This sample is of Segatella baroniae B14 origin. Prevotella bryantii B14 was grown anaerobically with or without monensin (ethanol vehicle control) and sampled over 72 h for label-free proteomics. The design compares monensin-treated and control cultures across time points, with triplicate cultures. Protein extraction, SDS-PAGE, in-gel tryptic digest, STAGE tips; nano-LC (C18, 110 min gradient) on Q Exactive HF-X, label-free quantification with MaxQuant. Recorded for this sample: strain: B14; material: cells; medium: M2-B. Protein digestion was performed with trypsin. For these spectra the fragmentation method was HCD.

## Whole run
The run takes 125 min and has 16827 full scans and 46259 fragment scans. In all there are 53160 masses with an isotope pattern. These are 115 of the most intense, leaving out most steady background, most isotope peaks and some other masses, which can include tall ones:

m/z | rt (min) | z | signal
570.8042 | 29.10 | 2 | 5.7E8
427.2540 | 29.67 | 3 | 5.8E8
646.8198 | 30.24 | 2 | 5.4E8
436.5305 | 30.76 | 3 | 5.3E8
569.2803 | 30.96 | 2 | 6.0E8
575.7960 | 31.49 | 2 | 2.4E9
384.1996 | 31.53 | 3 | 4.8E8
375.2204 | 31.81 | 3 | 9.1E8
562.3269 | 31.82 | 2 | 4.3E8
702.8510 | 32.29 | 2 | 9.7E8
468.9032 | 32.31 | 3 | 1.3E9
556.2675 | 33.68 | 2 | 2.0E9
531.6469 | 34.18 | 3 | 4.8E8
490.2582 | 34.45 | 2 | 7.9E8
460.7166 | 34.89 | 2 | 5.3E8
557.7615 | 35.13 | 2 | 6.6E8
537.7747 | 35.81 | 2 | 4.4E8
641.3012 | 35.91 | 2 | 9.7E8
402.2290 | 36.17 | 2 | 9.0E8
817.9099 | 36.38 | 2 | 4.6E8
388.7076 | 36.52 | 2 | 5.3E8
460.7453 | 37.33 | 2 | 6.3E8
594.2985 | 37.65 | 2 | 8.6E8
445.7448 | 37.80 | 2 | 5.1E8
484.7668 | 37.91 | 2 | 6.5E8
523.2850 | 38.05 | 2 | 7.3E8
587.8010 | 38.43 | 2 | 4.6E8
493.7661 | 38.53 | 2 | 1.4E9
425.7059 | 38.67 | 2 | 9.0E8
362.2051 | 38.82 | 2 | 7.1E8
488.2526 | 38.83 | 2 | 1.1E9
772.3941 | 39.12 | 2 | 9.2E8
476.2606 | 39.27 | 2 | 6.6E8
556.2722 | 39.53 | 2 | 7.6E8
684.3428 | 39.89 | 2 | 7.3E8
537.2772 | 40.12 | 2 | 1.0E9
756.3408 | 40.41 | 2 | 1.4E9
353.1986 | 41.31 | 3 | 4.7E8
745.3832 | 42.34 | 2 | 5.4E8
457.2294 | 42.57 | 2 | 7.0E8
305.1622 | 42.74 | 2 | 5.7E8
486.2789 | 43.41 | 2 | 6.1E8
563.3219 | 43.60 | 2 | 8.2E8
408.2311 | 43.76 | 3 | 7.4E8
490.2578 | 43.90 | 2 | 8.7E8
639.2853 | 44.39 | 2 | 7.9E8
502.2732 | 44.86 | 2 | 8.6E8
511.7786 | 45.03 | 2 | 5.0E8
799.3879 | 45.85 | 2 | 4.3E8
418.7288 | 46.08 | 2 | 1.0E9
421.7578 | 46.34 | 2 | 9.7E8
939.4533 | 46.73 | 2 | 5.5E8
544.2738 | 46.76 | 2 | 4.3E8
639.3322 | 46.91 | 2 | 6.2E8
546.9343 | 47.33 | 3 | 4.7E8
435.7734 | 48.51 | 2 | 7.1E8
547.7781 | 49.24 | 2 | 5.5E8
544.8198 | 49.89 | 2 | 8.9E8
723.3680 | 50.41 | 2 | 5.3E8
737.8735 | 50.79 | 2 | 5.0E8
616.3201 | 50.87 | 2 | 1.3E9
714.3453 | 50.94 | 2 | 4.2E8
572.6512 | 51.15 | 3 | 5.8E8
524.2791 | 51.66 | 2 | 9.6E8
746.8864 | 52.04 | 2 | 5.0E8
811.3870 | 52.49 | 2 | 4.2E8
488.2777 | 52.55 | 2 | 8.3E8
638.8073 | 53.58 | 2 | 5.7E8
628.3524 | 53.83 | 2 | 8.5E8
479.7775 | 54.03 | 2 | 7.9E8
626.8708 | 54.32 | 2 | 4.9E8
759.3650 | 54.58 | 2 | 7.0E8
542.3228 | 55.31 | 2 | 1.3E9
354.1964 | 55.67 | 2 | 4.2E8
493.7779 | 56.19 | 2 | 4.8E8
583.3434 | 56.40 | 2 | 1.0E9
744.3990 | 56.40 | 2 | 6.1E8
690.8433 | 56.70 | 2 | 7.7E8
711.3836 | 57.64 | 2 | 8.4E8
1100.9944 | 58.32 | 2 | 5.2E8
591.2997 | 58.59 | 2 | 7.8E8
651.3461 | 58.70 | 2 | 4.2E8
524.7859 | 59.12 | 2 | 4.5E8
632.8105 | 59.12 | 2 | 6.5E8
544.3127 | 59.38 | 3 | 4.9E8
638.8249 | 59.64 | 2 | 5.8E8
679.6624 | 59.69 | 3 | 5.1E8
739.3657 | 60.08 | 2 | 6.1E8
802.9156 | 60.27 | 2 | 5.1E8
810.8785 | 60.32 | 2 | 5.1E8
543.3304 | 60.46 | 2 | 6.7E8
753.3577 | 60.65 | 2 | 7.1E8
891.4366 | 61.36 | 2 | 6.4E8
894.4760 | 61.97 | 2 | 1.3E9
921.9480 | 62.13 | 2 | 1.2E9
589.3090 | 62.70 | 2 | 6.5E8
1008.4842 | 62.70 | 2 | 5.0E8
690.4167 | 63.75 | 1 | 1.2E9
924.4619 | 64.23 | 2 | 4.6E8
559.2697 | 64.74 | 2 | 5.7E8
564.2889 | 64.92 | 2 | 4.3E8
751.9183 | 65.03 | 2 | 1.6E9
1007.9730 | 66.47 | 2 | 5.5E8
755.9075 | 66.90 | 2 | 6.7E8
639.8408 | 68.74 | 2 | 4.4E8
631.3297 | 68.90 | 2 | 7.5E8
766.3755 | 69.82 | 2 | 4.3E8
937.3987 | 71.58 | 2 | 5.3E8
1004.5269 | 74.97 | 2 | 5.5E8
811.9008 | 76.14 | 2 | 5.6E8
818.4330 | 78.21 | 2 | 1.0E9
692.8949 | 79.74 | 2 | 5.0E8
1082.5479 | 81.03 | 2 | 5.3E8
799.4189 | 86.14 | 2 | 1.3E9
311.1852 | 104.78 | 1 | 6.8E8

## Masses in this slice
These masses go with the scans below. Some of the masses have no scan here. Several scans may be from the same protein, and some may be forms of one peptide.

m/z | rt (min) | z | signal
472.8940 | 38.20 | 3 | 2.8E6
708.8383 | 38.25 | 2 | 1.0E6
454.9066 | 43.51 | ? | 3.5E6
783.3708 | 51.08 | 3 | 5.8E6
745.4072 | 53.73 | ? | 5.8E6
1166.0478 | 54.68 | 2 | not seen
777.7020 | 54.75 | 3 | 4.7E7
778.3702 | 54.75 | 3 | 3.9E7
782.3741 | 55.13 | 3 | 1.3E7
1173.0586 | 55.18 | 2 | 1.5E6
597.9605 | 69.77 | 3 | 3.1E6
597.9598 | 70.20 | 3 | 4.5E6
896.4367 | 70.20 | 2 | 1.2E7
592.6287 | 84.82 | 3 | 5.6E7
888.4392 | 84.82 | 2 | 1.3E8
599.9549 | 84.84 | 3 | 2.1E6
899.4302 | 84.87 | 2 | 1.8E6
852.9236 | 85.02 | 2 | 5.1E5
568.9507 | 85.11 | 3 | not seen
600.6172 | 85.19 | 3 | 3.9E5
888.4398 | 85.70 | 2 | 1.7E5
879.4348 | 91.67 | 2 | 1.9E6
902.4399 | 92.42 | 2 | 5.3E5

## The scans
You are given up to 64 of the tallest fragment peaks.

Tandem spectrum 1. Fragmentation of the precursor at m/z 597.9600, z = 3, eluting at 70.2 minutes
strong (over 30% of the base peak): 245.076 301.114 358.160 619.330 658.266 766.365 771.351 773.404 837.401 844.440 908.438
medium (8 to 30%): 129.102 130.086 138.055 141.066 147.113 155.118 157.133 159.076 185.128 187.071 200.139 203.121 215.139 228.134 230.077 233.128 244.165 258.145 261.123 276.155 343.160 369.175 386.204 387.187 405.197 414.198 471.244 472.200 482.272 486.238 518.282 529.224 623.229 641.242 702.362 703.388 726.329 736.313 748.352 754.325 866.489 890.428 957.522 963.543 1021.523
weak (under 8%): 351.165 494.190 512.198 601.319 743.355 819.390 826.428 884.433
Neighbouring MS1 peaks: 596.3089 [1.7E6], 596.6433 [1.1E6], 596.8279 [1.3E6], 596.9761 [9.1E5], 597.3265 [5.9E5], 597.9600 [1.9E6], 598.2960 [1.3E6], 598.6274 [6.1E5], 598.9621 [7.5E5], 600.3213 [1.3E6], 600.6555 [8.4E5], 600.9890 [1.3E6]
Best hit: ADNIDEIIAAM(ox)TLEEK, 0.99
Source protein: Exo-1,4-beta glucosidase (PBR_0352, D8DY03, Segatella baroniae)
Marked peaks: 147.113 [y1 +K] | 276.155 [y2 +E] | 405.197 [y3 +E] | 518.282 [y4 +L] | 619.330 [y5 +T] | 766.365 [y6 +M(ox)] | 837.401 [y7 +A] | 908.438 [y8 +A] | 1021.523 [y9 +I] | 187.071 [b2 +AD] | 301.114 [b3 +N] | 414.198 [b4 +I] | 529.224 [b5 +D] | 658.266 [b6 +E] | 771.351 [b7 +I] | 884.433 [b8 +I] | 129.102 [y1-H2O] | 130.086 [y1-NH3] | 258.145 [y2-H2O] | 387.187 [y3-H2O] | 601.319 [y5-H2O] | 702.362 [y6-CH4SO] | 748.352 [y6-H2O] | 773.404 [y7-CH4SO] | 819.390 [y7-H2O] | 844.440 [y8-CH4SO] | 890.428 [y8-H2O] | 957.522 [y9-CH4SO] | 512.198 [b5-NH3] | 641.242 [b6-NH3] | 754.325 [b7-NH3] | 159.076 [a2] | 386.204 [a4] | 743.355 [a7] | 157.133 [int. IA-CO] | 185.128 [int. IA] | 200.139 [int. NI-CO] | 215.139 [int. TL] | 228.134 [int. NI] | 230.077 [int. DN] | 245.076 [int. DE] | 343.160 [int. DNI] | 358.160 [int. IDE] | 471.244 [int. IDEI] | 472.200 [int. NIDE]

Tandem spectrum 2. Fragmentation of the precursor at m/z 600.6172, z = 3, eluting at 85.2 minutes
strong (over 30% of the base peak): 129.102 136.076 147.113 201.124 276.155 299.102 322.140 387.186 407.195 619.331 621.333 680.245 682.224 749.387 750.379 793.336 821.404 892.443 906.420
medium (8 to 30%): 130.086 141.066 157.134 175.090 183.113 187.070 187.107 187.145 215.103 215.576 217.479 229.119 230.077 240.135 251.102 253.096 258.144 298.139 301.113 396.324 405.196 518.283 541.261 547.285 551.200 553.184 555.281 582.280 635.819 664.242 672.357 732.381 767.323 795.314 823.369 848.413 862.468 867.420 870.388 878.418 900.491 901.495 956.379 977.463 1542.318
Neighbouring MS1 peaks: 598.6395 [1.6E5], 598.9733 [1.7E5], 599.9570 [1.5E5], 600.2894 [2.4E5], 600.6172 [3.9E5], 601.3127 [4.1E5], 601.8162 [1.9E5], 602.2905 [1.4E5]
Compared with scan 1, the neutral mass is about 7.97 Da heavier. The peaks in common include scan 1's b2, b3, y1, y2, y3, y4 and y5.
Best hit: ADNIDEIIAAMTLEEK, carrying an aluminium ion in place of three protons (+23.958 Da) at an undetermined site, 0.90
Source protein: Exo-1,4-beta glucosidase (PBR_0352, D8DY03, Segatella baroniae)
Marked peaks: 147.113 [y1 +K] | 276.155 [y2 +E] | 405.196 [y3 +E] | 518.283 [y4 +L] | 619.331 [y5 +T] | 750.379 [y6 +M] | 821.404 [y7 +A] | 892.443 [y8 +A] | 187.070 [b2 +AD] | 301.113 [b3 +N] | 553.184 [b5 +ID(al)] | 682.224 [b6 +E] | 795.314 [b7 +I] | 129.102 [y1-H2O] | 130.086 [y1-NH3] | 258.144 [y2-H2O] | 387.186 [y3-H2O]

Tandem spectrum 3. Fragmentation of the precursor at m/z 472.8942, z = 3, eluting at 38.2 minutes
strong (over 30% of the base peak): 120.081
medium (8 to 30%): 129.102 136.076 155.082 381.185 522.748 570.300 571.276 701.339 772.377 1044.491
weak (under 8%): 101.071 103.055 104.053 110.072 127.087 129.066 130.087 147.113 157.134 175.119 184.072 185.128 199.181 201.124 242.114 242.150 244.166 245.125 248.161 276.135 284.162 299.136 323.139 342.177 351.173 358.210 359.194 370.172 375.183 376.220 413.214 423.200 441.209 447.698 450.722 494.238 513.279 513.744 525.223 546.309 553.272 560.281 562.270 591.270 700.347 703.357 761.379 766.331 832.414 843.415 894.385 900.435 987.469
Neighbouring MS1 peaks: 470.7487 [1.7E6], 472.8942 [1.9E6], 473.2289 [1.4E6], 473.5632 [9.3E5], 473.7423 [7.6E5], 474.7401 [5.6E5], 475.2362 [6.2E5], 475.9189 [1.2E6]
Best hit: AGFPGSGAAMGHQTK, 0.99
Source protein: Exo-1,4-beta glucosidase (PBR_0352, D8DY03, Segatella baroniae)
Marked peaks: 147.113 [y1 +K] | 248.161 [y2 +T] | 376.220 [y3 +Q] | 513.279 [y4 +H] | 570.300 [y5 +G] | 701.339 [y6 +M] | 351.173 [y6²⁺] | 772.377 [y7 +A] | 843.415 [y8 +A] | 900.435 [y9 +G] | 450.722 [y9²⁺] | 987.469 [y10 +S] | 494.238 [y10²⁺] | 1044.491 [y11 +G] | 522.748 [y11²⁺] | 571.276 [y12²⁺ +P] | 381.185 [y12³⁺] | 129.066 [b2 +AG] | 276.135 [b3 +F] | 129.102 [y1-H2O] | 130.087 [y1-NH3] | 358.210 [y3-H2O] | 359.194 [y3-NH3] | 553.272 [y5-NH3] | 513.744 [y11-H2O²⁺] | 562.270 [y12-H2O²⁺] | 101.071 [a2] | 127.087 [int. PG-CO] | 155.082 [int. PG] | 242.114 [int. PGS] | 299.136 [int. PGSG] | 370.172 [int. PGSGA] | 441.209 [int. PGSGAA] | 104.053 [imm. M] | 110.072 [imm. H] | 120.081 [imm. F]

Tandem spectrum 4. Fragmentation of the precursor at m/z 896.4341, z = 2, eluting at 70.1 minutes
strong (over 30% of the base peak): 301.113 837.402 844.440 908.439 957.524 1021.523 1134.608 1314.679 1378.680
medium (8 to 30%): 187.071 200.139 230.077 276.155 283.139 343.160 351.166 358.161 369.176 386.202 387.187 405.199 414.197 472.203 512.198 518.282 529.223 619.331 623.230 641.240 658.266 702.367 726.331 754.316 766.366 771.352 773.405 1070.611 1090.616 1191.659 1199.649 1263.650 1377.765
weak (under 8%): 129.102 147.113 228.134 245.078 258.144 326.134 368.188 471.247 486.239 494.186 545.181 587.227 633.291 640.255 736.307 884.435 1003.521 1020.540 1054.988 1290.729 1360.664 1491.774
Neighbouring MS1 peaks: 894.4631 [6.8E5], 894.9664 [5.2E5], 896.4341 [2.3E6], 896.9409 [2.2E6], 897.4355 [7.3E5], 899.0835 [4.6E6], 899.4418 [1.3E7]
Same neutral mass as scan 1, in a different charge state and at about the same time. Shared peaks include that scan's y2, y3, y4, y5, y6, y7, y8 and y9.
Best hit: ADNIDEIIAAM(ox)TLEEK, 0.99
Source protein: Exo-1,4-beta glucosidase (PBR_0352, D8DY03, Segatella baroniae)
Marked peaks: 147.113 [y1 +K] | 276.155 [y2 +E] | 405.199 [y3 +E] | 518.282 [y4 +L] | 619.331 [y5 +T] | 766.366 [y6 +M(ox)] | 837.402 [y7 +A] | 908.439 [y8 +A] | 1021.523 [y9 +I] | 1134.608 [y10 +I] | 1263.650 [y11 +E] | 1378.680 [y12 +D] | 1491.774 [y13 +I] | 187.071 [b2 +AD] | 301.113 [b3 +N] | 414.197 [b4 +I] | 529.223 [b5 +D] | 658.266 [b6 +E] | 771.352 [b7 +I] | 884.435 [b8 +I] | 129.102 [y1-H2O] | 258.144 [y2-H2O] | 387.187 [y3-H2O] | 702.367 [y6-CH4SO] | 773.405 [y7-CH4SO] | 844.440 [y8-CH4SO] | 957.524 [y9-CH4SO] | 1003.521 [y9-H2O] | 1070.611 [y10-CH4SO] | 1199.649 [y11-CH4SO] | 1314.679 [y12-CH4SO] | 1360.664 [y12-H2O] | 512.198 [b5-NH3] | 640.255 [b6-H2O] | 641.240 [b6-NH3] | 386.202 [a4] | 200.139 [int. NI-CO] | 228.134 [int. NI] | 230.077 [int. DN] | 245.078 [int. DE] | 343.160 [int. DNI] | 358.161 [int. IDE] | 471.247 [int. IDEI] | 472.203 [int. NIDE]

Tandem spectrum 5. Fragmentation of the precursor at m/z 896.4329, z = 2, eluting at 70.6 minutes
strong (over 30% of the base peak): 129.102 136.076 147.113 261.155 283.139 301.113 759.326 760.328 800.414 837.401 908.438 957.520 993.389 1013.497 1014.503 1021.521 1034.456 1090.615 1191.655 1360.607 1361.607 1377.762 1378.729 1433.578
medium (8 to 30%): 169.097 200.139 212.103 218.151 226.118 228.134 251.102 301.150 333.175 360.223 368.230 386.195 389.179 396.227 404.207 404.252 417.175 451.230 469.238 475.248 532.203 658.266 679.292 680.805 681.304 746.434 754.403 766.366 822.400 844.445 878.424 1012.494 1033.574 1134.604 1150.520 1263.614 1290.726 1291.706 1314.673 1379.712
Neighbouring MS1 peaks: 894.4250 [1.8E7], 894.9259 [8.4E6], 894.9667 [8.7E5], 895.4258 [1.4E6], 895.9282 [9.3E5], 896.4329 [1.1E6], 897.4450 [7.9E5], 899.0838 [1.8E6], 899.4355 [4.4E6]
The same precursor as scan 4 and at about the same time. Recurring here: scan 4's b3, b6, y1, y6, y7, y8, y9 and y10.
Best hit: ADNIDEIIAAM(ox)TLEEK, 0.90
Source protein: Exo-1,4-beta glucosidase (PBR_0352, D8DY03, Segatella baroniae)
Marked peaks: 147.113 [y1 +K] | 766.366 [y6] | 837.401 [y7 +A] | 908.438 [y8 +A] | 1021.521 [y9 +I] | 1134.604 [y10 +I] | 301.113 [b3 +ADN] | 658.266 [b6 +IDE] | 129.102 [y1-H2O] | 844.445 [y8-CH4SO] | 957.520 [y9-CH4SO] | 1314.673 [y12-CH4SO]

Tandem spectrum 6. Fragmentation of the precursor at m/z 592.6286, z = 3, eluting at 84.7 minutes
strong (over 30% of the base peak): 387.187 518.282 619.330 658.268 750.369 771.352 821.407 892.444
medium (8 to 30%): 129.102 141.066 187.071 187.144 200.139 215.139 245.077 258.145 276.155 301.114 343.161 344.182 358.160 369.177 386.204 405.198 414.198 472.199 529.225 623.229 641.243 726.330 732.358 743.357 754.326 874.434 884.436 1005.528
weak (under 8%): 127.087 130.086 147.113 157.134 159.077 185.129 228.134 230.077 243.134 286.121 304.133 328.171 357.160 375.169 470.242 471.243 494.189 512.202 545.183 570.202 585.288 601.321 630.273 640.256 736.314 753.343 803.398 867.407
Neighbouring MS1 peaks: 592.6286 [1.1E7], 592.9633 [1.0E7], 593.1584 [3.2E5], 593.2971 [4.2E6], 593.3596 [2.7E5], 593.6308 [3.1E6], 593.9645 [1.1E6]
Compared with scan 5, this peptide measures about 15.99 Da lighter. Recurring here: scan 5's b3, b6 and y1. Shifted by that mass: that scan's y6 to 750.369, y7 to 821.407, y8 to 892.444, y9 to 1005.528.
Best hit: ADNIDEIIAAMTLEEK, 0.99
Source protein: Exo-1,4-beta glucosidase (PBR_0352, D8DY03, Segatella baroniae)
Marked peaks: 147.113 [y1 +K] | 276.155 [y2 +E] | 405.198 [y3 +E] | 518.282 [y4 +L] | 619.330 [y5 +T] | 750.369 [y6 +M] | 821.407 [y7 +A] | 892.444 [y8 +A] | 1005.528 [y9 +I] | 187.071 [b2 +AD] | 301.114 [b3 +N] | 414.198 [b4 +I] | 529.225 [b5 +D] | 658.268 [b6 +E] | 771.352 [b7 +I] | 884.436 [b8 +I] | 129.102 [y1-H2O] | 130.086 [y1-NH3] | 258.145 [y2-H2O] | 387.187 [y3-H2O] | 601.321 [y5-H2O] | 732.358 [y6-H2O] | 803.398 [y7-H2O] | 874.434 [y8-H2O] | 512.202 [b5-NH3] | 640.256 [b6-H2O] | 641.243 [b6-NH3] | 753.343 [b7-H2O] | 754.326 [b7-NH3] | 867.407 [b8-NH3] | 159.077 [a2] | 386.204 [a4] | 630.273 [a6] | 743.357 [a7] | 157.134 [int. IA-CO] | 185.129 [int. IA] | 187.144 [int. TL-CO] | 200.139 [int. NI-CO] | 215.139 [int. TL] | 228.134 [int. NI] | 230.077 [int. DN] | 243.134 [int. EI] | 245.077 [int. DE] | 286.121 [int. AMT-H2O] | 304.133 [int. AMT] | 343.161 [int. DNI] | 344.182 [int. TLE] | 358.160 [int. IDE] | 375.169 [int. AAMT] | 471.243 [int. IDEI]

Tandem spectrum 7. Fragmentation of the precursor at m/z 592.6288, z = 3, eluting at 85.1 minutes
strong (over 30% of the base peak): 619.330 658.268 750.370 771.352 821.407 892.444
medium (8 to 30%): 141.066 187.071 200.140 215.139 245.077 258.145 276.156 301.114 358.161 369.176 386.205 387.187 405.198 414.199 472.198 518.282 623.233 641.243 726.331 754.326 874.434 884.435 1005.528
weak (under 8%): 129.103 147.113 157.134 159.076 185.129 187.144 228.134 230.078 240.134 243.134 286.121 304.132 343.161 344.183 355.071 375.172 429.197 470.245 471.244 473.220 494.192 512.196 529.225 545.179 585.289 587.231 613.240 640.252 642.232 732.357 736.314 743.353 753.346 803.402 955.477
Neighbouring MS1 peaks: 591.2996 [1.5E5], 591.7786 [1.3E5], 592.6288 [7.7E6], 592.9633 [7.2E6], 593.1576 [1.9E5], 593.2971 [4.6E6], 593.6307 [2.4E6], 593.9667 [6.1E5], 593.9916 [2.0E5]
Same precursor as scan 6 and at about the same time. The peaks in common include scan 6's y2, y3, y4, y5, y6, y7, y8 and y9.
Best hit: ADNIDEIIAAMTLEEK, 0.99
Source protein: Exo-1,4-beta glucosidase (PBR_0352, D8DY03, Segatella baroniae)
Marked peaks: 147.113 [y1 +K] | 276.156 [y2 +E] | 405.198 [y3 +E] | 518.282 [y4 +L] | 619.330 [y5 +T] | 750.370 [y6 +M] | 821.407 [y7 +A] | 892.444 [y8 +A] | 1005.528 [y9 +I] | 187.071 [b2 +AD] | 301.114 [b3 +N] | 414.199 [b4 +I] | 529.225 [b5 +D] | 658.268 [b6 +E] | 771.352 [b7 +I] | 884.435 [b8 +I] | 955.477 [b9 +A] | 129.103 [y1-H2O] | 258.145 [y2-H2O] | 387.187 [y3-H2O] | 732.357 [y6-H2O] | 803.402 [y7-H2O] | 874.434 [y8-H2O] | 512.196 [b5-NH3] | 640.252 [b6-H2O] | 641.243 [b6-NH3] | 753.346 [b7-H2O] | 754.326 [b7-NH3] | 159.076 [a2] | 386.205 [a4] | 743.353 [a7] | 157.134 [int. IA-CO] | 185.129 [int. IA] | 187.144 [int. TL-CO] | 200.140 [int. NI-CO] | 215.139 [int. TL] | 228.134 [int. NI] | 230.078 [int. DN] | 243.134 [int. EI] | 245.077 [int. DE] | 286.121 [int. AMT-H2O] | 304.132 [int. AMT] | 343.161 [int. DNI] | 344.183 [int. TLE] | 358.161 [int. IDE] | 375.172 [int. AAMT] | 471.244 [int. IDEI]

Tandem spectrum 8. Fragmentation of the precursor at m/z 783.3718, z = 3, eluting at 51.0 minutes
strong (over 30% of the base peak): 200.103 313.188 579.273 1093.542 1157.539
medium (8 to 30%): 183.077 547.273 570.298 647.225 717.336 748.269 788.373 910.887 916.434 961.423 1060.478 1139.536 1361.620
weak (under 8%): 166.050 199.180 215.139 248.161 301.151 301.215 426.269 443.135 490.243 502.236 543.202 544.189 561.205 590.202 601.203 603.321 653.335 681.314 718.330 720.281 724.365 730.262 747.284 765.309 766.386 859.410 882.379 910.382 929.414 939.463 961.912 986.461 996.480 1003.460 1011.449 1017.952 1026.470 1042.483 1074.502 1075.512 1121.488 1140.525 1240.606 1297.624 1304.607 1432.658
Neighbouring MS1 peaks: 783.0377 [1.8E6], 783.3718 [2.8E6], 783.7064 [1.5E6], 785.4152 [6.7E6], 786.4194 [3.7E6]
Best hit: AQLLTGC(cam)GNAGFPGSGAAM(ox)GHQTK at M+1, 0.99
Source protein: Exo-1,4-beta glucosidase (PBR_0352, D8DY03, Segatella baroniae)
Marked peaks: 248.161 [y2 +TK] | 570.298 [y5 +GHQ] | 717.336 [y6 +M(ox)] | 788.373 [y7 +A] | 859.410 [y8 +A] | 916.434 [y9 +G] | 1003.460 [y10 +S] | 502.236 [y10²⁺] | 1060.478 [y11 +G] | 1157.539 [y12 +P] | 579.273 [y12²⁺] | 1304.607 [y13 +F] | 1361.620 [y14 +G] | 681.314 [y14²⁺] | 1432.658 [y15 +A] | 882.379 [y18²⁺ +C(cam)GN] | 910.887 [y19²⁺ +G] | 961.423 [y20²⁺ +T] | 1017.952 [y21²⁺ +L] | 1074.502 [y22²⁺ +L] | 200.103 [b2 +AQ] | 313.188 [b3 +L] | 426.269 [b4 +L] | 986.461 [b10] | 653.335 [y6-CH4SO] | 939.463 [y10-CH4SO] | 996.480 [y11-CH4SO] | 1042.483 [y11-H2O] | 1093.542 [y12-CH4SO] | 1139.536 [y12-H2O] | 1140.525 [y12-NH3] | 547.273 [y12-CH4SO²⁺] | 1240.606 [y13-CH4SO] | 1297.624 [y14-CH4SO] | 929.414 [y20-CH4SO²⁺] | 183.077 [b2-NH3] | 1026.470 [b11-NH3] | 215.139 [int. LT]

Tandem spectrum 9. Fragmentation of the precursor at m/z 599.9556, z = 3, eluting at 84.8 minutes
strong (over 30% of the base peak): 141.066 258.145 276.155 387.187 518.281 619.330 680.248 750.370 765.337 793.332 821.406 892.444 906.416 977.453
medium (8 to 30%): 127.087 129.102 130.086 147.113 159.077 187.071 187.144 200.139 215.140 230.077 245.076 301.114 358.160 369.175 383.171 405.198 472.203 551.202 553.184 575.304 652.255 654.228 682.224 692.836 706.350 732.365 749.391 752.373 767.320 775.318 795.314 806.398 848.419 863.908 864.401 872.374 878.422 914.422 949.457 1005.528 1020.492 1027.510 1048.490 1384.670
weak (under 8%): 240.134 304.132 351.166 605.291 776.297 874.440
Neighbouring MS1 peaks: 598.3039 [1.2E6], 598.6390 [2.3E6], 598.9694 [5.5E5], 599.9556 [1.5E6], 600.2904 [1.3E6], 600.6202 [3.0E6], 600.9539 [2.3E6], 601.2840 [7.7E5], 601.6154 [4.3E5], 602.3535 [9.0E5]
Compared with scan 7, the neutral mass is about 21.98 Da heavier. Shared peaks include scan 7's y2, y3, y4, y5, y6, y7, y8 and y9. Shifted by that mass: that scan's b6 to 680.248, b7 to 793.332, b8 to 906.416, b9 to 977.453.
Best hit: ADNIDEIIAAMTLEEK, carrying a sodium ion in place of a proton (+21.982 Da) at an undetermined site, 0.90
Source protein: Exo-1,4-beta glucosidase (PBR_0352, D8DY03, Segatella baroniae)
Marked peaks: 147.113 [y1 +K] | 276.155 [y2 +E] | 405.198 [y3 +E] | 518.281 [y4 +L] | 619.330 [y5 +T] | 750.370 [y6 +M] | 821.406 [y7 +A] | 892.444 [y8 +A] | 1005.528 [y9 +I] | 1384.670 [y12 +DE(na)I] | 692.836 [y12²⁺] | 806.398 [y14²⁺ +NI] | 863.908 [y15²⁺ +D] | 187.071 [b2 +AD] | 301.114 [b3 +N] | 680.248 [b6 +IDE(na)] | 793.332 [b7 +I] | 906.416 [b8 +I] | 977.453 [b9 +A] | 1048.490 [b10 +A] | 129.102 [y1-H2O] | 130.086 [y1-NH3] | 258.145 [y2-H2O] | 387.187 [y3-H2O] | 732.365 [y6-H2O] | 874.440 [y8-H2O] | 775.318 [b7-H2O] | 159.077 [a2] | 652.255 [a6] | 765.337 [a7] | 878.422 [a8] | 949.457 [a9] | 1020.492 [a10] | 187.144 [int. TL-CO] | 215.140 [int. TL] | 230.077 [int. DN] | 304.132 [int. AMT]

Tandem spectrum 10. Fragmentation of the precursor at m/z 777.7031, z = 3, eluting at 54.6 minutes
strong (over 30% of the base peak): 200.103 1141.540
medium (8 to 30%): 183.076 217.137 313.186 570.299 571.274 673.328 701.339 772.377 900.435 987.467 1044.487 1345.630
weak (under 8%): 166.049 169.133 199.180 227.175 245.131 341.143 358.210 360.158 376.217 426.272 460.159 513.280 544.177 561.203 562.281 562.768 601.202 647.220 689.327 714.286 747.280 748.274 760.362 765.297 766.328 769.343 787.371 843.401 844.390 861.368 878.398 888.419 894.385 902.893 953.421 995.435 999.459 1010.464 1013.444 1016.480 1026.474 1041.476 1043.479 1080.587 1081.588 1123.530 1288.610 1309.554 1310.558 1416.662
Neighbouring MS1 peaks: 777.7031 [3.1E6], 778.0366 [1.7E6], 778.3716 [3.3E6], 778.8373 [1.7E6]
Compared with scan 3, the neutral mass is about 914.43 Da heavier. Recurring here: that scan's y4, y5, y6, y7, y9, y10, y11 and y12²⁺.
Best hit: AQLLTGC(cam)GNAGFPGSGAAMGHQTK, 0.99
Source protein: Exo-1,4-beta glucosidase (PBR_0352, D8DY03, Segatella baroniae)
Marked peaks: 376.217 [y3 +QTK] | 513.280 [y4 +H] | 570.299 [y5 +G] | 701.339 [y6 +M] | 772.377 [y7 +A] | 900.435 [y9 +GA] | 987.467 [y10 +S] | 1044.487 [y11 +G] | 1141.540 [y12 +P] | 571.274 [y12²⁺] | 1288.610 [y13 +F] | 1345.630 [y14 +G] | 1416.662 [y15 +A] | 902.893 [y19²⁺] | 953.421 [y20²⁺ +T] | 200.103 [b2 +AQ] | 313.186 [b3 +L] | 426.272 [b4 +L] | 358.210 [y3-H2O] | 1123.530 [y12-H2O] | 894.385 [y19-NH3²⁺] | 183.076 [b2-NH3] | 1026.474 [b11-NH3] | 199.180 [int. LL-CO] | 227.175 [int. LL]

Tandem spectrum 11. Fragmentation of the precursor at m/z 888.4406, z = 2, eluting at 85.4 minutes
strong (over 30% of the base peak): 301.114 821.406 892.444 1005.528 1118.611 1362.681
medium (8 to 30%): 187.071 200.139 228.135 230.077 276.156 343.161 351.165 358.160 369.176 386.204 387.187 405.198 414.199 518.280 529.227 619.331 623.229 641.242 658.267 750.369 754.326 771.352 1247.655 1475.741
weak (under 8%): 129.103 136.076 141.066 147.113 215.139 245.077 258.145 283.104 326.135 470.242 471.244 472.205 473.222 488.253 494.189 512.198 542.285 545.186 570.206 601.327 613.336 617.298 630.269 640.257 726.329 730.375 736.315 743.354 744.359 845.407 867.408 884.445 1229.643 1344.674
The same neutral mass as scan 7, in a different charge state and at about the same time. The peaks in common include scan 7's y2, y3, y4, y5, y6, y7, y8 and y9.
Best hit: ADNIDEIIAAMTLEEK, 0.99
Source protein: Exo-1,4-beta glucosidase (PBR_0352, D8DY03, Segatella baroniae)
Marked peaks: 147.113 [y1 +K] | 276.156 [y2 +E] | 405.198 [y3 +E] | 518.280 [y4 +L] | 619.331 [y5 +T] | 750.369 [y6 +M] | 821.406 [y7 +A] | 892.444 [y8 +A] | 1005.528 [y9 +I] | 1118.611 [y10 +I] | 1247.655 [y11 +E] | 1362.681 [y12 +D] | 187.071 [b2 +AD] | 301.114 [b3 +N] | 414.199 [b4 +I] | 529.227 [b5 +D] | 658.267 [b6 +E] | 771.352 [b7 +I] | 129.103 [y1-H2O] | 258.145 [y2-H2O] | 387.187 [y3-H2O] | 1229.643 [y11-H2O] | 1344.674 [y12-H2O] | 283.104 [b3-H2O] | 512.198 [b5-NH3] | 640.257 [b6-H2O] | 641.242 [b6-NH3] | 754.326 [b7-NH3] | 867.408 [b8-NH3] | 386.204 [a4] | 630.269 [a6] | 743.354 [a7] | 200.139 [int. NI-CO] | 215.139 [int. TL] | 228.135 [int. NI] | 230.077 [int. DN] | 245.077 [int. DE] | 343.161 [int. DNI] | 358.160 [int. IDE] | 471.244 [int. IDEI] | 472.205 [int. NIDE] | 473.222 [int. TLEE]

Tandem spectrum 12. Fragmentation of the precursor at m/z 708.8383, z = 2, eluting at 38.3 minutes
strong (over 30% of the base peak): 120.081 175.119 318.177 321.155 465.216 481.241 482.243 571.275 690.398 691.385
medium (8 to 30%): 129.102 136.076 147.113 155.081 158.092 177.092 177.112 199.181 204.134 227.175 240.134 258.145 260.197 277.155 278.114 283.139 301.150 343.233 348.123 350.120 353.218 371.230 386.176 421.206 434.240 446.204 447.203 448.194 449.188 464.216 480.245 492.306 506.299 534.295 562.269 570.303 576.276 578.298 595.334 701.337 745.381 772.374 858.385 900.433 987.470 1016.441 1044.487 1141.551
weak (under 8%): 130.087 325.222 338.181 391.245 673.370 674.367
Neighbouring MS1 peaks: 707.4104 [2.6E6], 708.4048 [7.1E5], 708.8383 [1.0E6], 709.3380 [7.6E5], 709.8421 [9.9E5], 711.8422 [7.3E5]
Same neutral mass as scan 3, at another charge and at about the same time. Recurring here: scan 3's y1, y5, y6, y7, y9, y10, y11 and y12²⁺.
Best hit: AGFPGSGAAMGHQTK, 0.99
Source protein: Exo-1,4-beta glucosidase (PBR_0352, D8DY03, Segatella baroniae)
Marked peaks: 147.113 [y1 +K] | 570.303 [y5] | 701.337 [y6 +M] | 772.374 [y7 +A] | 900.433 [y9 +GA] | 987.470 [y10 +S] | 1044.487 [y11 +G] | 1141.551 [y12 +P] | 571.275 [y12²⁺] | 129.102 [y1-H2O] | 130.087 [y1-NH3] | 562.269 [y12-H2O²⁺] | 120.081 [imm. F]

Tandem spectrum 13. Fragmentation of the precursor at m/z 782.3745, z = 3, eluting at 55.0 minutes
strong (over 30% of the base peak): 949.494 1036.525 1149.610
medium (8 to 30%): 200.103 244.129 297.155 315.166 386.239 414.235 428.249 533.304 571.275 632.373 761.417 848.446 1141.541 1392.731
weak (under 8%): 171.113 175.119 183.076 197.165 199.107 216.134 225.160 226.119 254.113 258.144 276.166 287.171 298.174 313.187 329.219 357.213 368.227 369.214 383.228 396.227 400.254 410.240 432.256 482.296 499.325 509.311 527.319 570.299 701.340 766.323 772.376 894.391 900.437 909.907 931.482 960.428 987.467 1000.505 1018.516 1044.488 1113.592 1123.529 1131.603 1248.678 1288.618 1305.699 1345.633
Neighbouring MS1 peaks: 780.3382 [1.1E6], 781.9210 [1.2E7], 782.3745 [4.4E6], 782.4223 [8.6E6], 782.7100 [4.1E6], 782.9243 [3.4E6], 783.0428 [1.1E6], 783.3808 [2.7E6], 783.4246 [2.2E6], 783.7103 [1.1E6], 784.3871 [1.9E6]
Compared with scan 10, this peptide measures about 14.01 Da heavier. Recurring here: scan 10's y7, y9, y10, y11, y12, y12²⁺, y13 and y14. Shifted by that mass, divided by the ion's charge: scan 10's y19²⁺ to 909.907, y20²⁺ to 960.428.
Best hit: AQLLTGC(pam)GNAGFPGSGAAMGHQTK, 0.70
Source protein: Exo-1,4-beta glucosidase (PBR_0352, D8DY03, Segatella baroniae), if the peptide is right
Marked peaks: 570.299 [y5] | 701.340 [y6 +M] | 772.376 [y7 +A] | 900.437 [y9 +GA] | 987.467 [y10 +S] | 1044.488 [y11 +G] | 1141.541 [y12 +P] | 571.275 [y12²⁺] | 1288.618 [y13 +F] | 1345.633 [y14 +G] | 909.907 [y19²⁺] | 960.428 [y20²⁺ +T] | 200.103 [b2 +AQ] | 313.187 [b3 +L] | 527.319 [b5 +LT] | 1123.529 [y12-H2O] | 183.076 [b2-NH3] | 509.311 [b5-H2O] | 499.325 [a5]

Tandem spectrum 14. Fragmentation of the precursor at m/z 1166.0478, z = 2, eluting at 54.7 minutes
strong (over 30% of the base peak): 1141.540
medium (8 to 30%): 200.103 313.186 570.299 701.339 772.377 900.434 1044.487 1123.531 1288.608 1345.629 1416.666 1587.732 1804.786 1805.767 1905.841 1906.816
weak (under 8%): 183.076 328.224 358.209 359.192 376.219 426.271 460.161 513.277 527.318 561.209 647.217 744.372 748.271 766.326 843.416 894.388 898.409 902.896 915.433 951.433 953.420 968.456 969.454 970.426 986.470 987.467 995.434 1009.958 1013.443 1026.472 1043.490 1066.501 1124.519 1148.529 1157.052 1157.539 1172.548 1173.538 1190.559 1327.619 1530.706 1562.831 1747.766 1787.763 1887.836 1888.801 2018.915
The same neutral mass as scan 10, at another charge and at about the same time. Shared peaks include scan 10's y10, y11, y12, y13, y14, y15, y19²⁺ and y20²⁺.
Best hit: AQLLTGC(cam)GNAGFPGSGAAMGHQTK, 0.99
Source protein: Exo-1,4-beta glucosidase (PBR_0352, D8DY03, Segatella baroniae)
Marked peaks: 376.219 [y3 +QTK] | 513.277 [y4 +H] | 570.299 [y5 +G] | 701.339 [y6 +M] | 772.377 [y7 +A] | 843.416 [y8 +A] | 900.434 [y9 +G] | 987.467 [y10 +S] | 1044.487 [y11 +G] | 1141.540 [y12 +P] | 1288.608 [y13 +F] | 1345.629 [y14 +G] | 1416.666 [y15 +A] | 1530.706 [y16 +N] | 1587.732 [y17 +G] | 1747.766 [y18 +C(cam)] | 1804.786 [y19 +G] | 902.896 [y19²⁺] | 1905.841 [y20 +T] | 953.420 [y20²⁺] | 2018.915 [y21 +L] | 1009.958 [y21²⁺] | 1066.501 [y22²⁺ +L] | 200.103 [b2 +AQ] | 313.186 [b3 +L] | 426.271 [b4 +L] | 527.318 [b5 +T] | 744.372 [b7 +GC(cam)] | 915.433 [b9 +GN] | 986.470 [b10 +A] | 1043.490 [b11 +G] | 1190.559 [b12 +F] | 358.209 [y3-H2O] | 359.192 [y3-NH3] | 1123.531 [y12-H2O] | 1124.519 [y12-NH3] | 1787.763 [y19-NH3] | 894.388 [y19-NH3²⁺] | 1887.836 [y20-H2O] | 1888.801 [y20-NH3] | 183.076 [b2-NH3] | 898.409 [b9-NH3] | 968.456 [b10-H2O] | 1026.472 [b11-NH3] | 1172.548 [b12-H2O] | 1173.538 [b12-NH3] | 1327.619 [b14-NH3] | 1157.052 [precursor-H2O²⁺] | 1157.539 [precursor-NH3²⁺] | 328.224 [int. LLT] | 969.454 [b10-H2O M+1]

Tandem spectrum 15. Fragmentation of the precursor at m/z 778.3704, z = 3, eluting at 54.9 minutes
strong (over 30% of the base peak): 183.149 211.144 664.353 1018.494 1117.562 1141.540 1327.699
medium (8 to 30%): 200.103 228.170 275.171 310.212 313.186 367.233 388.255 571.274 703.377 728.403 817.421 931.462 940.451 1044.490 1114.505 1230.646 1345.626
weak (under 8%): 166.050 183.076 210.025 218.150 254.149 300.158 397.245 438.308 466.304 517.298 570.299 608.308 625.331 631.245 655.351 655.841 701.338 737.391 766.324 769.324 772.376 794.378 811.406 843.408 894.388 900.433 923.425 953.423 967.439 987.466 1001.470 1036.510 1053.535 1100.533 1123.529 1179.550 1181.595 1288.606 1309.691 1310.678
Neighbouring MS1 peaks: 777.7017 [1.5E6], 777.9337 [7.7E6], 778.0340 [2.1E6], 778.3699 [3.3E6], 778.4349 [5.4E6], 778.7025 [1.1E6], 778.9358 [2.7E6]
Best hit: AQLLTGC(cam)GNAGFPGSGAAMGHQTK at M+2, 0.98
Source protein: Exo-1,4-beta glucosidase (PBR_0352, D8DY03, Segatella baroniae)
Marked peaks: 570.299 [y5] | 701.338 [y6 +M] | 772.376 [y7 +A] | 843.408 [y8 +A] | 900.433 [y9 +G] | 987.466 [y10 +S] | 1044.490 [y11 +G] | 1141.540 [y12 +P] | 571.274 [y12²⁺] | 1288.606 [y13 +F] | 1345.626 [y14 +G] | 794.378 [y17²⁺ +GNA] | 953.423 [y20²⁺ +TGC(cam)] | 200.103 [b2 +AQ] | 313.186 [b3 +L] | 1123.529 [y12-H2O] | 894.388 [y19-NH3²⁺] | 183.076 [b2-NH3]

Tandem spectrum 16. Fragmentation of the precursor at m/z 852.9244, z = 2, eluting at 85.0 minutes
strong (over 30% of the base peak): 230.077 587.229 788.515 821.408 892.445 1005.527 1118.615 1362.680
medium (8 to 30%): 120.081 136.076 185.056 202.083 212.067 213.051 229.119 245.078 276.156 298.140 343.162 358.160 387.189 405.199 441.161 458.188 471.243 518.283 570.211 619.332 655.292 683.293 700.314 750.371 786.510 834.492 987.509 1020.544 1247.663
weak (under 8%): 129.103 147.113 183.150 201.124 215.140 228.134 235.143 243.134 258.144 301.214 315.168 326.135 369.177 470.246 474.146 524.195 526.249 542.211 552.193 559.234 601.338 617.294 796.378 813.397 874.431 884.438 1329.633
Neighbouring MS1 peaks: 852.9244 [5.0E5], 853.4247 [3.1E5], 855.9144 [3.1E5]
Against scan 6, this peptide measures about 71.03 Da lighter. The peaks in common include that scan's y2, y3, y4, y5, y6, y7, y8 and y9. Moved by the same mass: that scan's b3 to 230.077 (b2 here), b4 to 343.162 (b3 here), b5 to 458.188 (b4 here), b6 to 587.229 (b5 here), b7 to 700.314 (b6 here).
Best hit: DNIDEIIAAMTLEEK, 0.99
Source protein: Exo-1,4-beta glucosidase (PBR_0352, D8DY03, Segatella baroniae)
Marked peaks: 147.113 [y1 +K] | 276.156 [y2 +E] | 405.199 [y3 +E] | 518.283 [y4 +L] | 619.332 [y5 +T] | 750.371 [y6 +M] | 821.408 [y7 +A] | 892.445 [y8 +A] | 1005.527 [y9 +I] | 1118.615 [y10 +I] | 1247.663 [y11 +E] | 1362.680 [y12 +D] | 230.077 [b2 +DN] | 343.162 [b3 +I] | 458.188 [b4 +D] | 587.229 [b5 +E] | 700.314 [b6 +I] | 813.397 [b7 +I] | 884.438 [b8 +A] | 129.103 [y1-H2O] | 258.144 [y2-H2O] | 387.189 [y3-H2O] | 874.431 [y8-H2O] | 212.067 [b2-H2O] | 213.051 [b2-NH3] | 326.135 [b3-NH3] | 441.161 [b4-NH3] | 570.211 [b5-NH3] | 683.293 [b6-NH3] | 796.378 [b7-NH3] | 202.083 [a2] | 315.168 [a3] | 559.234 [a5] | 201.124 [int. ID-CO] | 215.140 [int. TL] | 228.134 [int. NI] | 229.119 [int. ID] | 243.134 [int. EI] | 245.078 [int. DE] | 358.160 [int. IDE] | 471.243 [int. IDEI]

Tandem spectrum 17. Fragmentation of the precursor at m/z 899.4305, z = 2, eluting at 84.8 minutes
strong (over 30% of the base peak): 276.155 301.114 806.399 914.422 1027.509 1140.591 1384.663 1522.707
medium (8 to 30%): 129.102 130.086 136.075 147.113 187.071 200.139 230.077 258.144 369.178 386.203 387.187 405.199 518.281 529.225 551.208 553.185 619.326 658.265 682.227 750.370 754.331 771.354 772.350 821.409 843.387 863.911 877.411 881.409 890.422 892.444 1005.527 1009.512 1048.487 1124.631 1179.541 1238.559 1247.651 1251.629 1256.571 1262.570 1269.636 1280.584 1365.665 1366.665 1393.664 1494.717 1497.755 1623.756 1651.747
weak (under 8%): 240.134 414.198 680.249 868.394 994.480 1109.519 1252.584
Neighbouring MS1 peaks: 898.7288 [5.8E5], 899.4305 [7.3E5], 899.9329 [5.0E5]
Same neutral mass and time as scan 9, whose y5, y6, y7, y8, y9, y12, y14²⁺ and y15²⁺ recur. So it is probably the same peptide, although on its own this scan gives no match.
Best hit: unknown

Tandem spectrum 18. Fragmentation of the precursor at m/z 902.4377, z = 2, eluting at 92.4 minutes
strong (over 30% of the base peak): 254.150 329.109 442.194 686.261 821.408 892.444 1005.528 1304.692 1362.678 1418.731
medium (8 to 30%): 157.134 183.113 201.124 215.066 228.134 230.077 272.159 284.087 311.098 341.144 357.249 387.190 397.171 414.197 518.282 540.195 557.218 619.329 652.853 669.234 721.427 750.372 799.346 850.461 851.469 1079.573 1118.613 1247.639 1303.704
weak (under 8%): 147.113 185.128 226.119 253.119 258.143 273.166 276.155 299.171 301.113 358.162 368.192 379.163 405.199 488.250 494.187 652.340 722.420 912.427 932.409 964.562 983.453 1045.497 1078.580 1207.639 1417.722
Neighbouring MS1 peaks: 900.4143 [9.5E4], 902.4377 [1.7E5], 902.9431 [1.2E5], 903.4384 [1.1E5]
Relative to scan 11, the neutral mass is about 27.99 Da heavier. The peaks in common include scan 11's y4, y5, y6, y7, y8, y9, y10 and y12. Moved by the same mass: scan 11's b2 to 215.066, b3 to 329.109, b4 to 442.194, b5 to 557.218, b6 to 686.261.
Best hit: (fo)-ADNIDEIIAAMTLEEK, 0.85
Source protein: Exo-1,4-beta glucosidase (PBR_0352, D8DY03, Segatella baroniae)
Marked peaks: 147.113 [y1 +K] | 276.155 [y2 +E] | 405.199 [y3 +E] | 518.282 [y4 +L] | 619.329 [y5 +T] | 750.372 [y6 +M] | 821.408 [y7 +A] | 892.444 [y8 +A] | 1005.528 [y9 +I] | 1118.613 [y10 +I] | 1362.678 [y12 +DE] | 215.066 [b2 +(fo)-AD] | 329.109 [b3 +N] | 442.194 [b4 +I] | 557.218 [b5 +D] | 686.261 [b6 +E] | 799.346 [b7 +I] | 912.427 [b8 +I] | 258.143 [y2-H2O] | 387.190 [y3-H2O] | 311.098 [b3-H2O] | 540.195 [b5-NH3] | 669.234 [b6-NH3] | 301.113 [a3] | 414.197 [a4] | 157.134 [int. IA-CO] | 185.128 [int. IA] | 228.134 [int. NI] | 230.077 [int. DN] | 358.162 [int. IDE]

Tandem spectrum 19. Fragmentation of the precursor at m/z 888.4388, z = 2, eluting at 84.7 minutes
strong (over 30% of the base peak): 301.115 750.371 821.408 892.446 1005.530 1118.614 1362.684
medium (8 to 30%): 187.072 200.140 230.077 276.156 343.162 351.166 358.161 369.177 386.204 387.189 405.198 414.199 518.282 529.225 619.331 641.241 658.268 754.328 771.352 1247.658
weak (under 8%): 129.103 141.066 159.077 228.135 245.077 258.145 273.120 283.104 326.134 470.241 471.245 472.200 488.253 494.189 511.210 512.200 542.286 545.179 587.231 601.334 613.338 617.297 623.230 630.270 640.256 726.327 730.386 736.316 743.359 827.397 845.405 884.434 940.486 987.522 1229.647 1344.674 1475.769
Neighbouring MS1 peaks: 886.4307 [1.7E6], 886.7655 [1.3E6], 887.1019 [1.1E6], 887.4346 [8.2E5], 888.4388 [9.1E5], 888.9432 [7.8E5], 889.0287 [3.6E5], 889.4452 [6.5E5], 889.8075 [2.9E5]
Same neutral mass as scan 6, at another charge and at about the same time. Recurring here: that scan's y2, y3, y4, y5, y6, y7, y8 and y9.
Best hit: ADNIDEIIAAMTLEEK, 0.99
Source protein: Exo-1,4-beta glucosidase (PBR_0352, D8DY03, Segatella baroniae)
Marked peaks: 276.156 [y2 +EK] | 405.198 [y3 +E] | 518.282 [y4 +L] | 619.331 [y5 +T] | 750.371 [y6 +M] | 821.408 [y7 +A] | 892.446 [y8 +A] | 1005.530 [y9 +I] | 1118.614 [y10 +I] | 1247.658 [y11 +E] | 1362.684 [y12 +D] | 1475.769 [y13 +I] | 187.072 [b2 +AD] | 301.115 [b3 +N] | 414.199 [b4 +I] | 529.225 [b5 +D] | 658.268 [b6 +E] | 771.352 [b7 +I] | 884.434 [b8 +I] | 129.103 [y1-H2O] | 258.145 [y2-H2O] | 387.189 [y3-H2O] | 987.522 [y9-H2O] | 1229.647 [y11-H2O] | 1344.674 [y12-H2O] | 283.104 [b3-H2O] | 511.210 [b5-H2O] | 512.200 [b5-NH3] | 640.256 [b6-H2O] | 641.241 [b6-NH3] | 754.328 [b7-NH3] | 159.077 [a2] | 273.120 [a3] | 386.204 [a4] | 630.270 [a6] | 743.359 [a7] | 200.140 [int. NI-CO] | 228.135 [int. NI] | 230.077 [int. DN] | 245.077 [int. DE] | 343.162 [int. DNI] | 358.161 [int. IDE] | 471.245 [int. IDEI]

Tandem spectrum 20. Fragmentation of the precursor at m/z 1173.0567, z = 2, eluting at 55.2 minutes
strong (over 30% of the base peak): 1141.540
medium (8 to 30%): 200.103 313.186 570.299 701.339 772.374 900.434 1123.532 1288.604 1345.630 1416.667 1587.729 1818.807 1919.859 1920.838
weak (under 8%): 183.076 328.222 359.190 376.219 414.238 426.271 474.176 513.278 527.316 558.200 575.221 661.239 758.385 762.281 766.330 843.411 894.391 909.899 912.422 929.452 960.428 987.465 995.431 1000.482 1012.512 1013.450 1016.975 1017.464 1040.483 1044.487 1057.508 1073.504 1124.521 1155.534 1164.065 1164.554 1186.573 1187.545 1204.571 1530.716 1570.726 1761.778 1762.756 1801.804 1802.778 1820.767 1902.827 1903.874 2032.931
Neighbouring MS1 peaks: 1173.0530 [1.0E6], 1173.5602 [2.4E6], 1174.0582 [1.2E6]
Relative to scan 10, this peptide measures about 14.01 Da heavier. Recurring here: scan 10's y7, y9, y10, y11, y12, y13, y14 and y15. Moved by the same mass, divided by the ion's charge: that scan's y19²⁺ to 909.899, y20²⁺ to 960.428.
Best hit: AQLLTGC(pam)GNAGFPGSGAAMGHQTK, 0.90
Source protein: Exo-1,4-beta glucosidase (PBR_0352, D8DY03, Segatella baroniae)
Marked peaks: 376.219 [y3 +QTK] | 513.278 [y4 +H] | 570.299 [y5 +G] | 701.339 [y6 +M] | 772.374 [y7 +A] | 843.411 [y8 +A] | 900.434 [y9 +G] | 987.465 [y10 +S] | 1044.487 [y11 +G] | 1141.540 [y12 +P] | 1288.604 [y13 +F] | 1345.630 [y14 +G] | 1416.667 [y15 +A] | 1530.716 [y16 +N] | 1587.729 [y17 +G] | 1761.778 [y18 +C(pam)] | 1818.807 [y19 +G] | 909.899 [y19²⁺] | 1919.859 [y20 +T] | 960.428 [y20²⁺] | 2032.931 [y21 +L] | 1016.975 [y21²⁺] | 1073.504 [y22²⁺ +L] | 200.103 [b2 +AQ] | 313.186 [b3 +L] | 426.271 [b4 +L] | 527.316 [b5 +T] | 758.385 [b7 +GC(pam)] | 929.452 [b9 +GN] | 1000.482 [b10 +A] | 1057.508 [b11 +G] | 1204.571 [b12 +F] | 359.190 [y3-NH3] | 1123.532 [y12-H2O] | 1124.521 [y12-NH3] | 1902.827 [y20-NH3] | 183.076 [b2-NH3] | 912.422 [b9-NH3] | 1040.483 [b11-NH3] | 1186.573 [b12-H2O] | 1187.545 [b12-NH3] | 1164.554 [precursor-NH3²⁺] | 328.222 [int. LLT]

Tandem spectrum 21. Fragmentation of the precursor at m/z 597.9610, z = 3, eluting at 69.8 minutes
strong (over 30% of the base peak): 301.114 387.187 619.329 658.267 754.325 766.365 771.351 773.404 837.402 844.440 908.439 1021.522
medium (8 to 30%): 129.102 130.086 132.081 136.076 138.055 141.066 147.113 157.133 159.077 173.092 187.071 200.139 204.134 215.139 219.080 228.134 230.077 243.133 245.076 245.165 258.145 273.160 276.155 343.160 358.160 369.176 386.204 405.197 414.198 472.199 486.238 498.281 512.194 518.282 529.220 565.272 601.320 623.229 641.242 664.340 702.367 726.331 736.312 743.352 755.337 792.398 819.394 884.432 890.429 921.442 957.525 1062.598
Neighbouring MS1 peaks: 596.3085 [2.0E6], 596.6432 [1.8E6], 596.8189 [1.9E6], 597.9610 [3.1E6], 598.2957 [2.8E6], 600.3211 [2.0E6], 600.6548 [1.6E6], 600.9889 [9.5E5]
Same precursor as scan 1 and at about the same time. Recurring here: that scan's y2, y3, y4, y5, y6, y7, y8 and y9.
Best hit: ADNIDEIIAAM(ox)TLEEK, 0.99
Source protein: Exo-1,4-beta glucosidase (PBR_0352, D8DY03, Segatella baroniae)
Marked peaks: 147.113 [y1 +K] | 276.155 [y2 +E] | 405.197 [y3 +E] | 518.282 [y4 +L] | 619.329 [y5 +T] | 766.365 [y6 +M(ox)] | 837.402 [y7 +A] | 908.439 [y8 +A] | 1021.522 [y9 +I] | 187.071 [b2 +AD] | 301.114 [b3 +N] | 414.198 [b4 +I] | 529.220 [b5 +D] | 658.267 [b6 +E] | 771.351 [b7 +I] | 884.432 [b8 +I] | 129.102 [y1-H2O] | 130.086 [y1-NH3] | 258.145 [y2-H2O] | 387.187 [y3-H2O] | 601.320 [y5-H2O] | 702.367 [y6-CH4SO] | 773.404 [y7-CH4SO] | 819.394 [y7-H2O] | 844.440 [y8-CH4SO] | 890.429 [y8-H2O] | 957.525 [y9-CH4SO] | 512.194 [b5-NH3] | 641.242 [b6-NH3] | 754.325 [b7-NH3] | 159.077 [a2] | 386.204 [a4] | 743.352 [a7] | 200.139 [int. NI-CO] | 215.139 [int. TL] | 219.080 [int. AM(ox)] | 228.134 [int. NI] | 230.077 [int. DN] | 243.133 [int. EI] | 245.076 [int. DE] | 343.160 [int. DNI] | 358.160 [int. IDE]

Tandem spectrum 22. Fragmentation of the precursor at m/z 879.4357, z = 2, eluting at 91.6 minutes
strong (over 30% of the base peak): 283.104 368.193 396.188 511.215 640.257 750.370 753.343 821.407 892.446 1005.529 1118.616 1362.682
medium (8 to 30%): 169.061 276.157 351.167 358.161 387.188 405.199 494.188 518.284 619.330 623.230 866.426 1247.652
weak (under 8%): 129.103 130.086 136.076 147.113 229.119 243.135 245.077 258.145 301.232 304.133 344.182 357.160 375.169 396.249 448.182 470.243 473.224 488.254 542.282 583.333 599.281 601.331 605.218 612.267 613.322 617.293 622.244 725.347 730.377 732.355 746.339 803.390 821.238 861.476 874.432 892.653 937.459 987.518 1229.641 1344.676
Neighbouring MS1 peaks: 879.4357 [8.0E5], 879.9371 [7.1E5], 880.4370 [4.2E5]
Relative to scan 19, the neutral mass is about 18.01 Da lighter. Recurring here: scan 19's y5, y6, y7, y8, y9, y10, y11 and y12. Moved by the same mass: scan 19's b2 to 169.061, b3 to 283.104, b4 to 396.188, b5 to 511.215, b6 to 640.257.
Best hit: AD(-h2o)NIDEIIAAMTLEEK, 0.90
Source protein: Exo-1,4-beta glucosidase (PBR_0352, D8DY03, Segatella baroniae)
Marked peaks: 147.113 [y1 +K] | 276.157 [y2 +E] | 405.199 [y3 +E] | 518.284 [y4 +L] | 619.330 [y5 +T] | 750.370 [y6 +M] | 821.407 [y7 +A] | 892.446 [y8 +A] | 1005.529 [y9 +I] | 1118.616 [y10 +I] | 1247.652 [y11 +E] | 1362.682 [y12 +D] | 169.061 [b2 +AD(-h2o)] | 283.104 [b3 +N] | 396.188 [b4 +I] | 511.215 [b5 +D] | 640.257 [b6 +E] | 753.343 [b7 +I] | 866.426 [b8 +I] | 937.459 [b9 +A] | 129.103 [y1-H2O] | 130.086 [y1-NH3] | 258.145 [y2-H2O] | 387.188 [y3-H2O] | 732.355 [y6-H2O] | 803.390 [y7-H2O] | 874.432 [y8-H2O] | 987.518 [y9-H2O] | 1229.641 [y11-H2O] | 1344.676 [y12-H2O] | 494.188 [b5-NH3] | 622.244 [b6-H2O] | 623.230 [b6-NH3] | 368.193 [a4] | 612.267 [a6] | 725.347 [a7] | 229.119 [int. ID] | 243.135 [int. EI] | 245.077 [int. DE] | 304.133 [int. AMT] | 344.182 [int. TLE] | 358.161 [int. IDE] | 375.169 [int. AAMT] | 473.224 [int. TLEE]

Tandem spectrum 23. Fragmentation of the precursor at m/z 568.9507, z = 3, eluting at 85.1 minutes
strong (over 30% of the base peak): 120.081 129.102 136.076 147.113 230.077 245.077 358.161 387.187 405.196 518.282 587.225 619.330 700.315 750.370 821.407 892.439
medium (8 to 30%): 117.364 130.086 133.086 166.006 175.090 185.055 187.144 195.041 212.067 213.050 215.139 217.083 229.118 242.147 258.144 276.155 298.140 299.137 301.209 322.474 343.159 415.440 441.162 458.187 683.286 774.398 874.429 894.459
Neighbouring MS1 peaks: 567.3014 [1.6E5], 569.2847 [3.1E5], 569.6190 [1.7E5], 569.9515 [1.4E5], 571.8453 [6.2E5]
The same neutral mass as scan 16, in a different charge state and at about the same time. Recurring here: scan 16's y1, y2, y3, y4, y5, y6, y7 and y8.
Best hit: DNIDEIIAAMTLEEK, 0.99
Source protein: Exo-1,4-beta glucosidase (PBR_0352, D8DY03, Segatella baroniae)
Marked peaks: 147.113 [y1 +K] | 276.155 [y2 +E] | 405.196 [y3 +E] | 518.282 [y4 +L] | 619.330 [y5 +T] | 750.370 [y6 +M] | 821.407 [y7 +A] | 892.439 [y8 +A] | 230.077 [b2 +DN] | 343.159 [b3 +I] | 458.187 [b4 +D] | 587.225 [b5 +E] | 700.315 [b6 +I] | 129.102 [y1-H2O] | 130.086 [y1-NH3] | 258.144 [y2-H2O] | 387.187 [y3-H2O] | 874.429 [y8-H2O] | 212.067 [b2-H2O] | 213.050 [b2-NH3] | 441.162 [b4-NH3] | 683.286 [b6-NH3] | 187.144 [int. TL-CO] | 215.139 [int. TL] | 217.083 [int. DE-CO] | 229.118 [int. ID] | 245.077 [int. DE] | 358.161 [int. IDE]

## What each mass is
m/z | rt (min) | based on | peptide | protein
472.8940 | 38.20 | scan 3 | AGFPGSGAAMGHQTK | Exo-1,4-beta glucosidase (D8DY03)
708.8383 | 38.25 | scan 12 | AGFPGSGAAMGHQTK | Exo-1,4-beta glucosidase (D8DY03)
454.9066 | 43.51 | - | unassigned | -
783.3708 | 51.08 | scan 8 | AQLLTGC(cam)GNAGFPGSGAAM(ox)GHQTK at M+1 | Exo-1,4-beta glucosidase (D8DY03)
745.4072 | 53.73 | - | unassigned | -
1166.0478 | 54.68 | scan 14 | AQLLTGC(cam)GNAGFPGSGAAMGHQTK | Exo-1,4-beta glucosidase (D8DY03)
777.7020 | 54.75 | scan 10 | AQLLTGC(cam)GNAGFPGSGAAMGHQTK | Exo-1,4-beta glucosidase (D8DY03)
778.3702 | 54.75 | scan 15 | AQLLTGC(cam)GNAGFPGSGAAMGHQTK at M+2 | Exo-1,4-beta glucosidase (D8DY03)
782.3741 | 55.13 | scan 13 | AQLLTGC(pam)GNAGFPGSGAAMGHQTK (uncertain) | Exo-1,4-beta glucosidase (D8DY03), if the peptide is right
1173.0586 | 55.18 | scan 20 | AQLLTGC(pam)GNAGFPGSGAAMGHQTK | Exo-1,4-beta glucosidase (D8DY03)
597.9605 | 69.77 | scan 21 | ADNIDEIIAAM(ox)TLEEK | Exo-1,4-beta glucosidase (D8DY03)
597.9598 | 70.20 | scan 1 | ADNIDEIIAAM(ox)TLEEK | Exo-1,4-beta glucosidase (D8DY03)
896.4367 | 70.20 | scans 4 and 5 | ADNIDEIIAAM(ox)TLEEK | Exo-1,4-beta glucosidase (D8DY03)
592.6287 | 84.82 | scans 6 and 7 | ADNIDEIIAAMTLEEK | Exo-1,4-beta glucosidase (D8DY03)
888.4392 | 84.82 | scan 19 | ADNIDEIIAAMTLEEK | Exo-1,4-beta glucosidase (D8DY03)
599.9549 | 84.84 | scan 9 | ADNIDEIIAAMTLEEK with a sodium ion in place of a proton (+21.982 Da) (unlocalised) | Exo-1,4-beta glucosidase (D8DY03)
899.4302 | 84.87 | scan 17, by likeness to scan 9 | ADNIDEIIAAMTLEEK with a sodium ion in place of a proton (+21.982 Da); the site is not settled | Exo-1,4-beta glucosidase (D8DY03)
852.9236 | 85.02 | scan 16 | DNIDEIIAAMTLEEK | Exo-1,4-beta glucosidase (D8DY03)
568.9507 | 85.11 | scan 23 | DNIDEIIAAMTLEEK | Exo-1,4-beta glucosidase (D8DY03)
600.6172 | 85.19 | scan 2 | ADNIDEIIAAMTLEEK with an aluminium ion in place of three protons (+23.958 Da); the site is not settled | Exo-1,4-beta glucosidase (D8DY03)
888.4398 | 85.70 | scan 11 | ADNIDEIIAAMTLEEK | Exo-1,4-beta glucosidase (D8DY03)
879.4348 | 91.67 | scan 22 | AD(-h2o)NIDEIIAAMTLEEK | Exo-1,4-beta glucosidase (D8DY03)
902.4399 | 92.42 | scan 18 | (fo)-ADNIDEIIAAMTLEEK | Exo-1,4-beta glucosidase (D8DY03)

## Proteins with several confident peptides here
- Scans 1, 2, 3, 4, 5, 6, 7, 8, 9, 10, 11, 12, 14, 15, 16, 18, 19, 20, 21, 22 and 23: 4 peptides of Exo-1,4-beta glucosidase (PBR_0352, D8DY03, Segatella baroniae). These scans cover residues 27-66 of its 785 residues. Scan 13 may belong here too.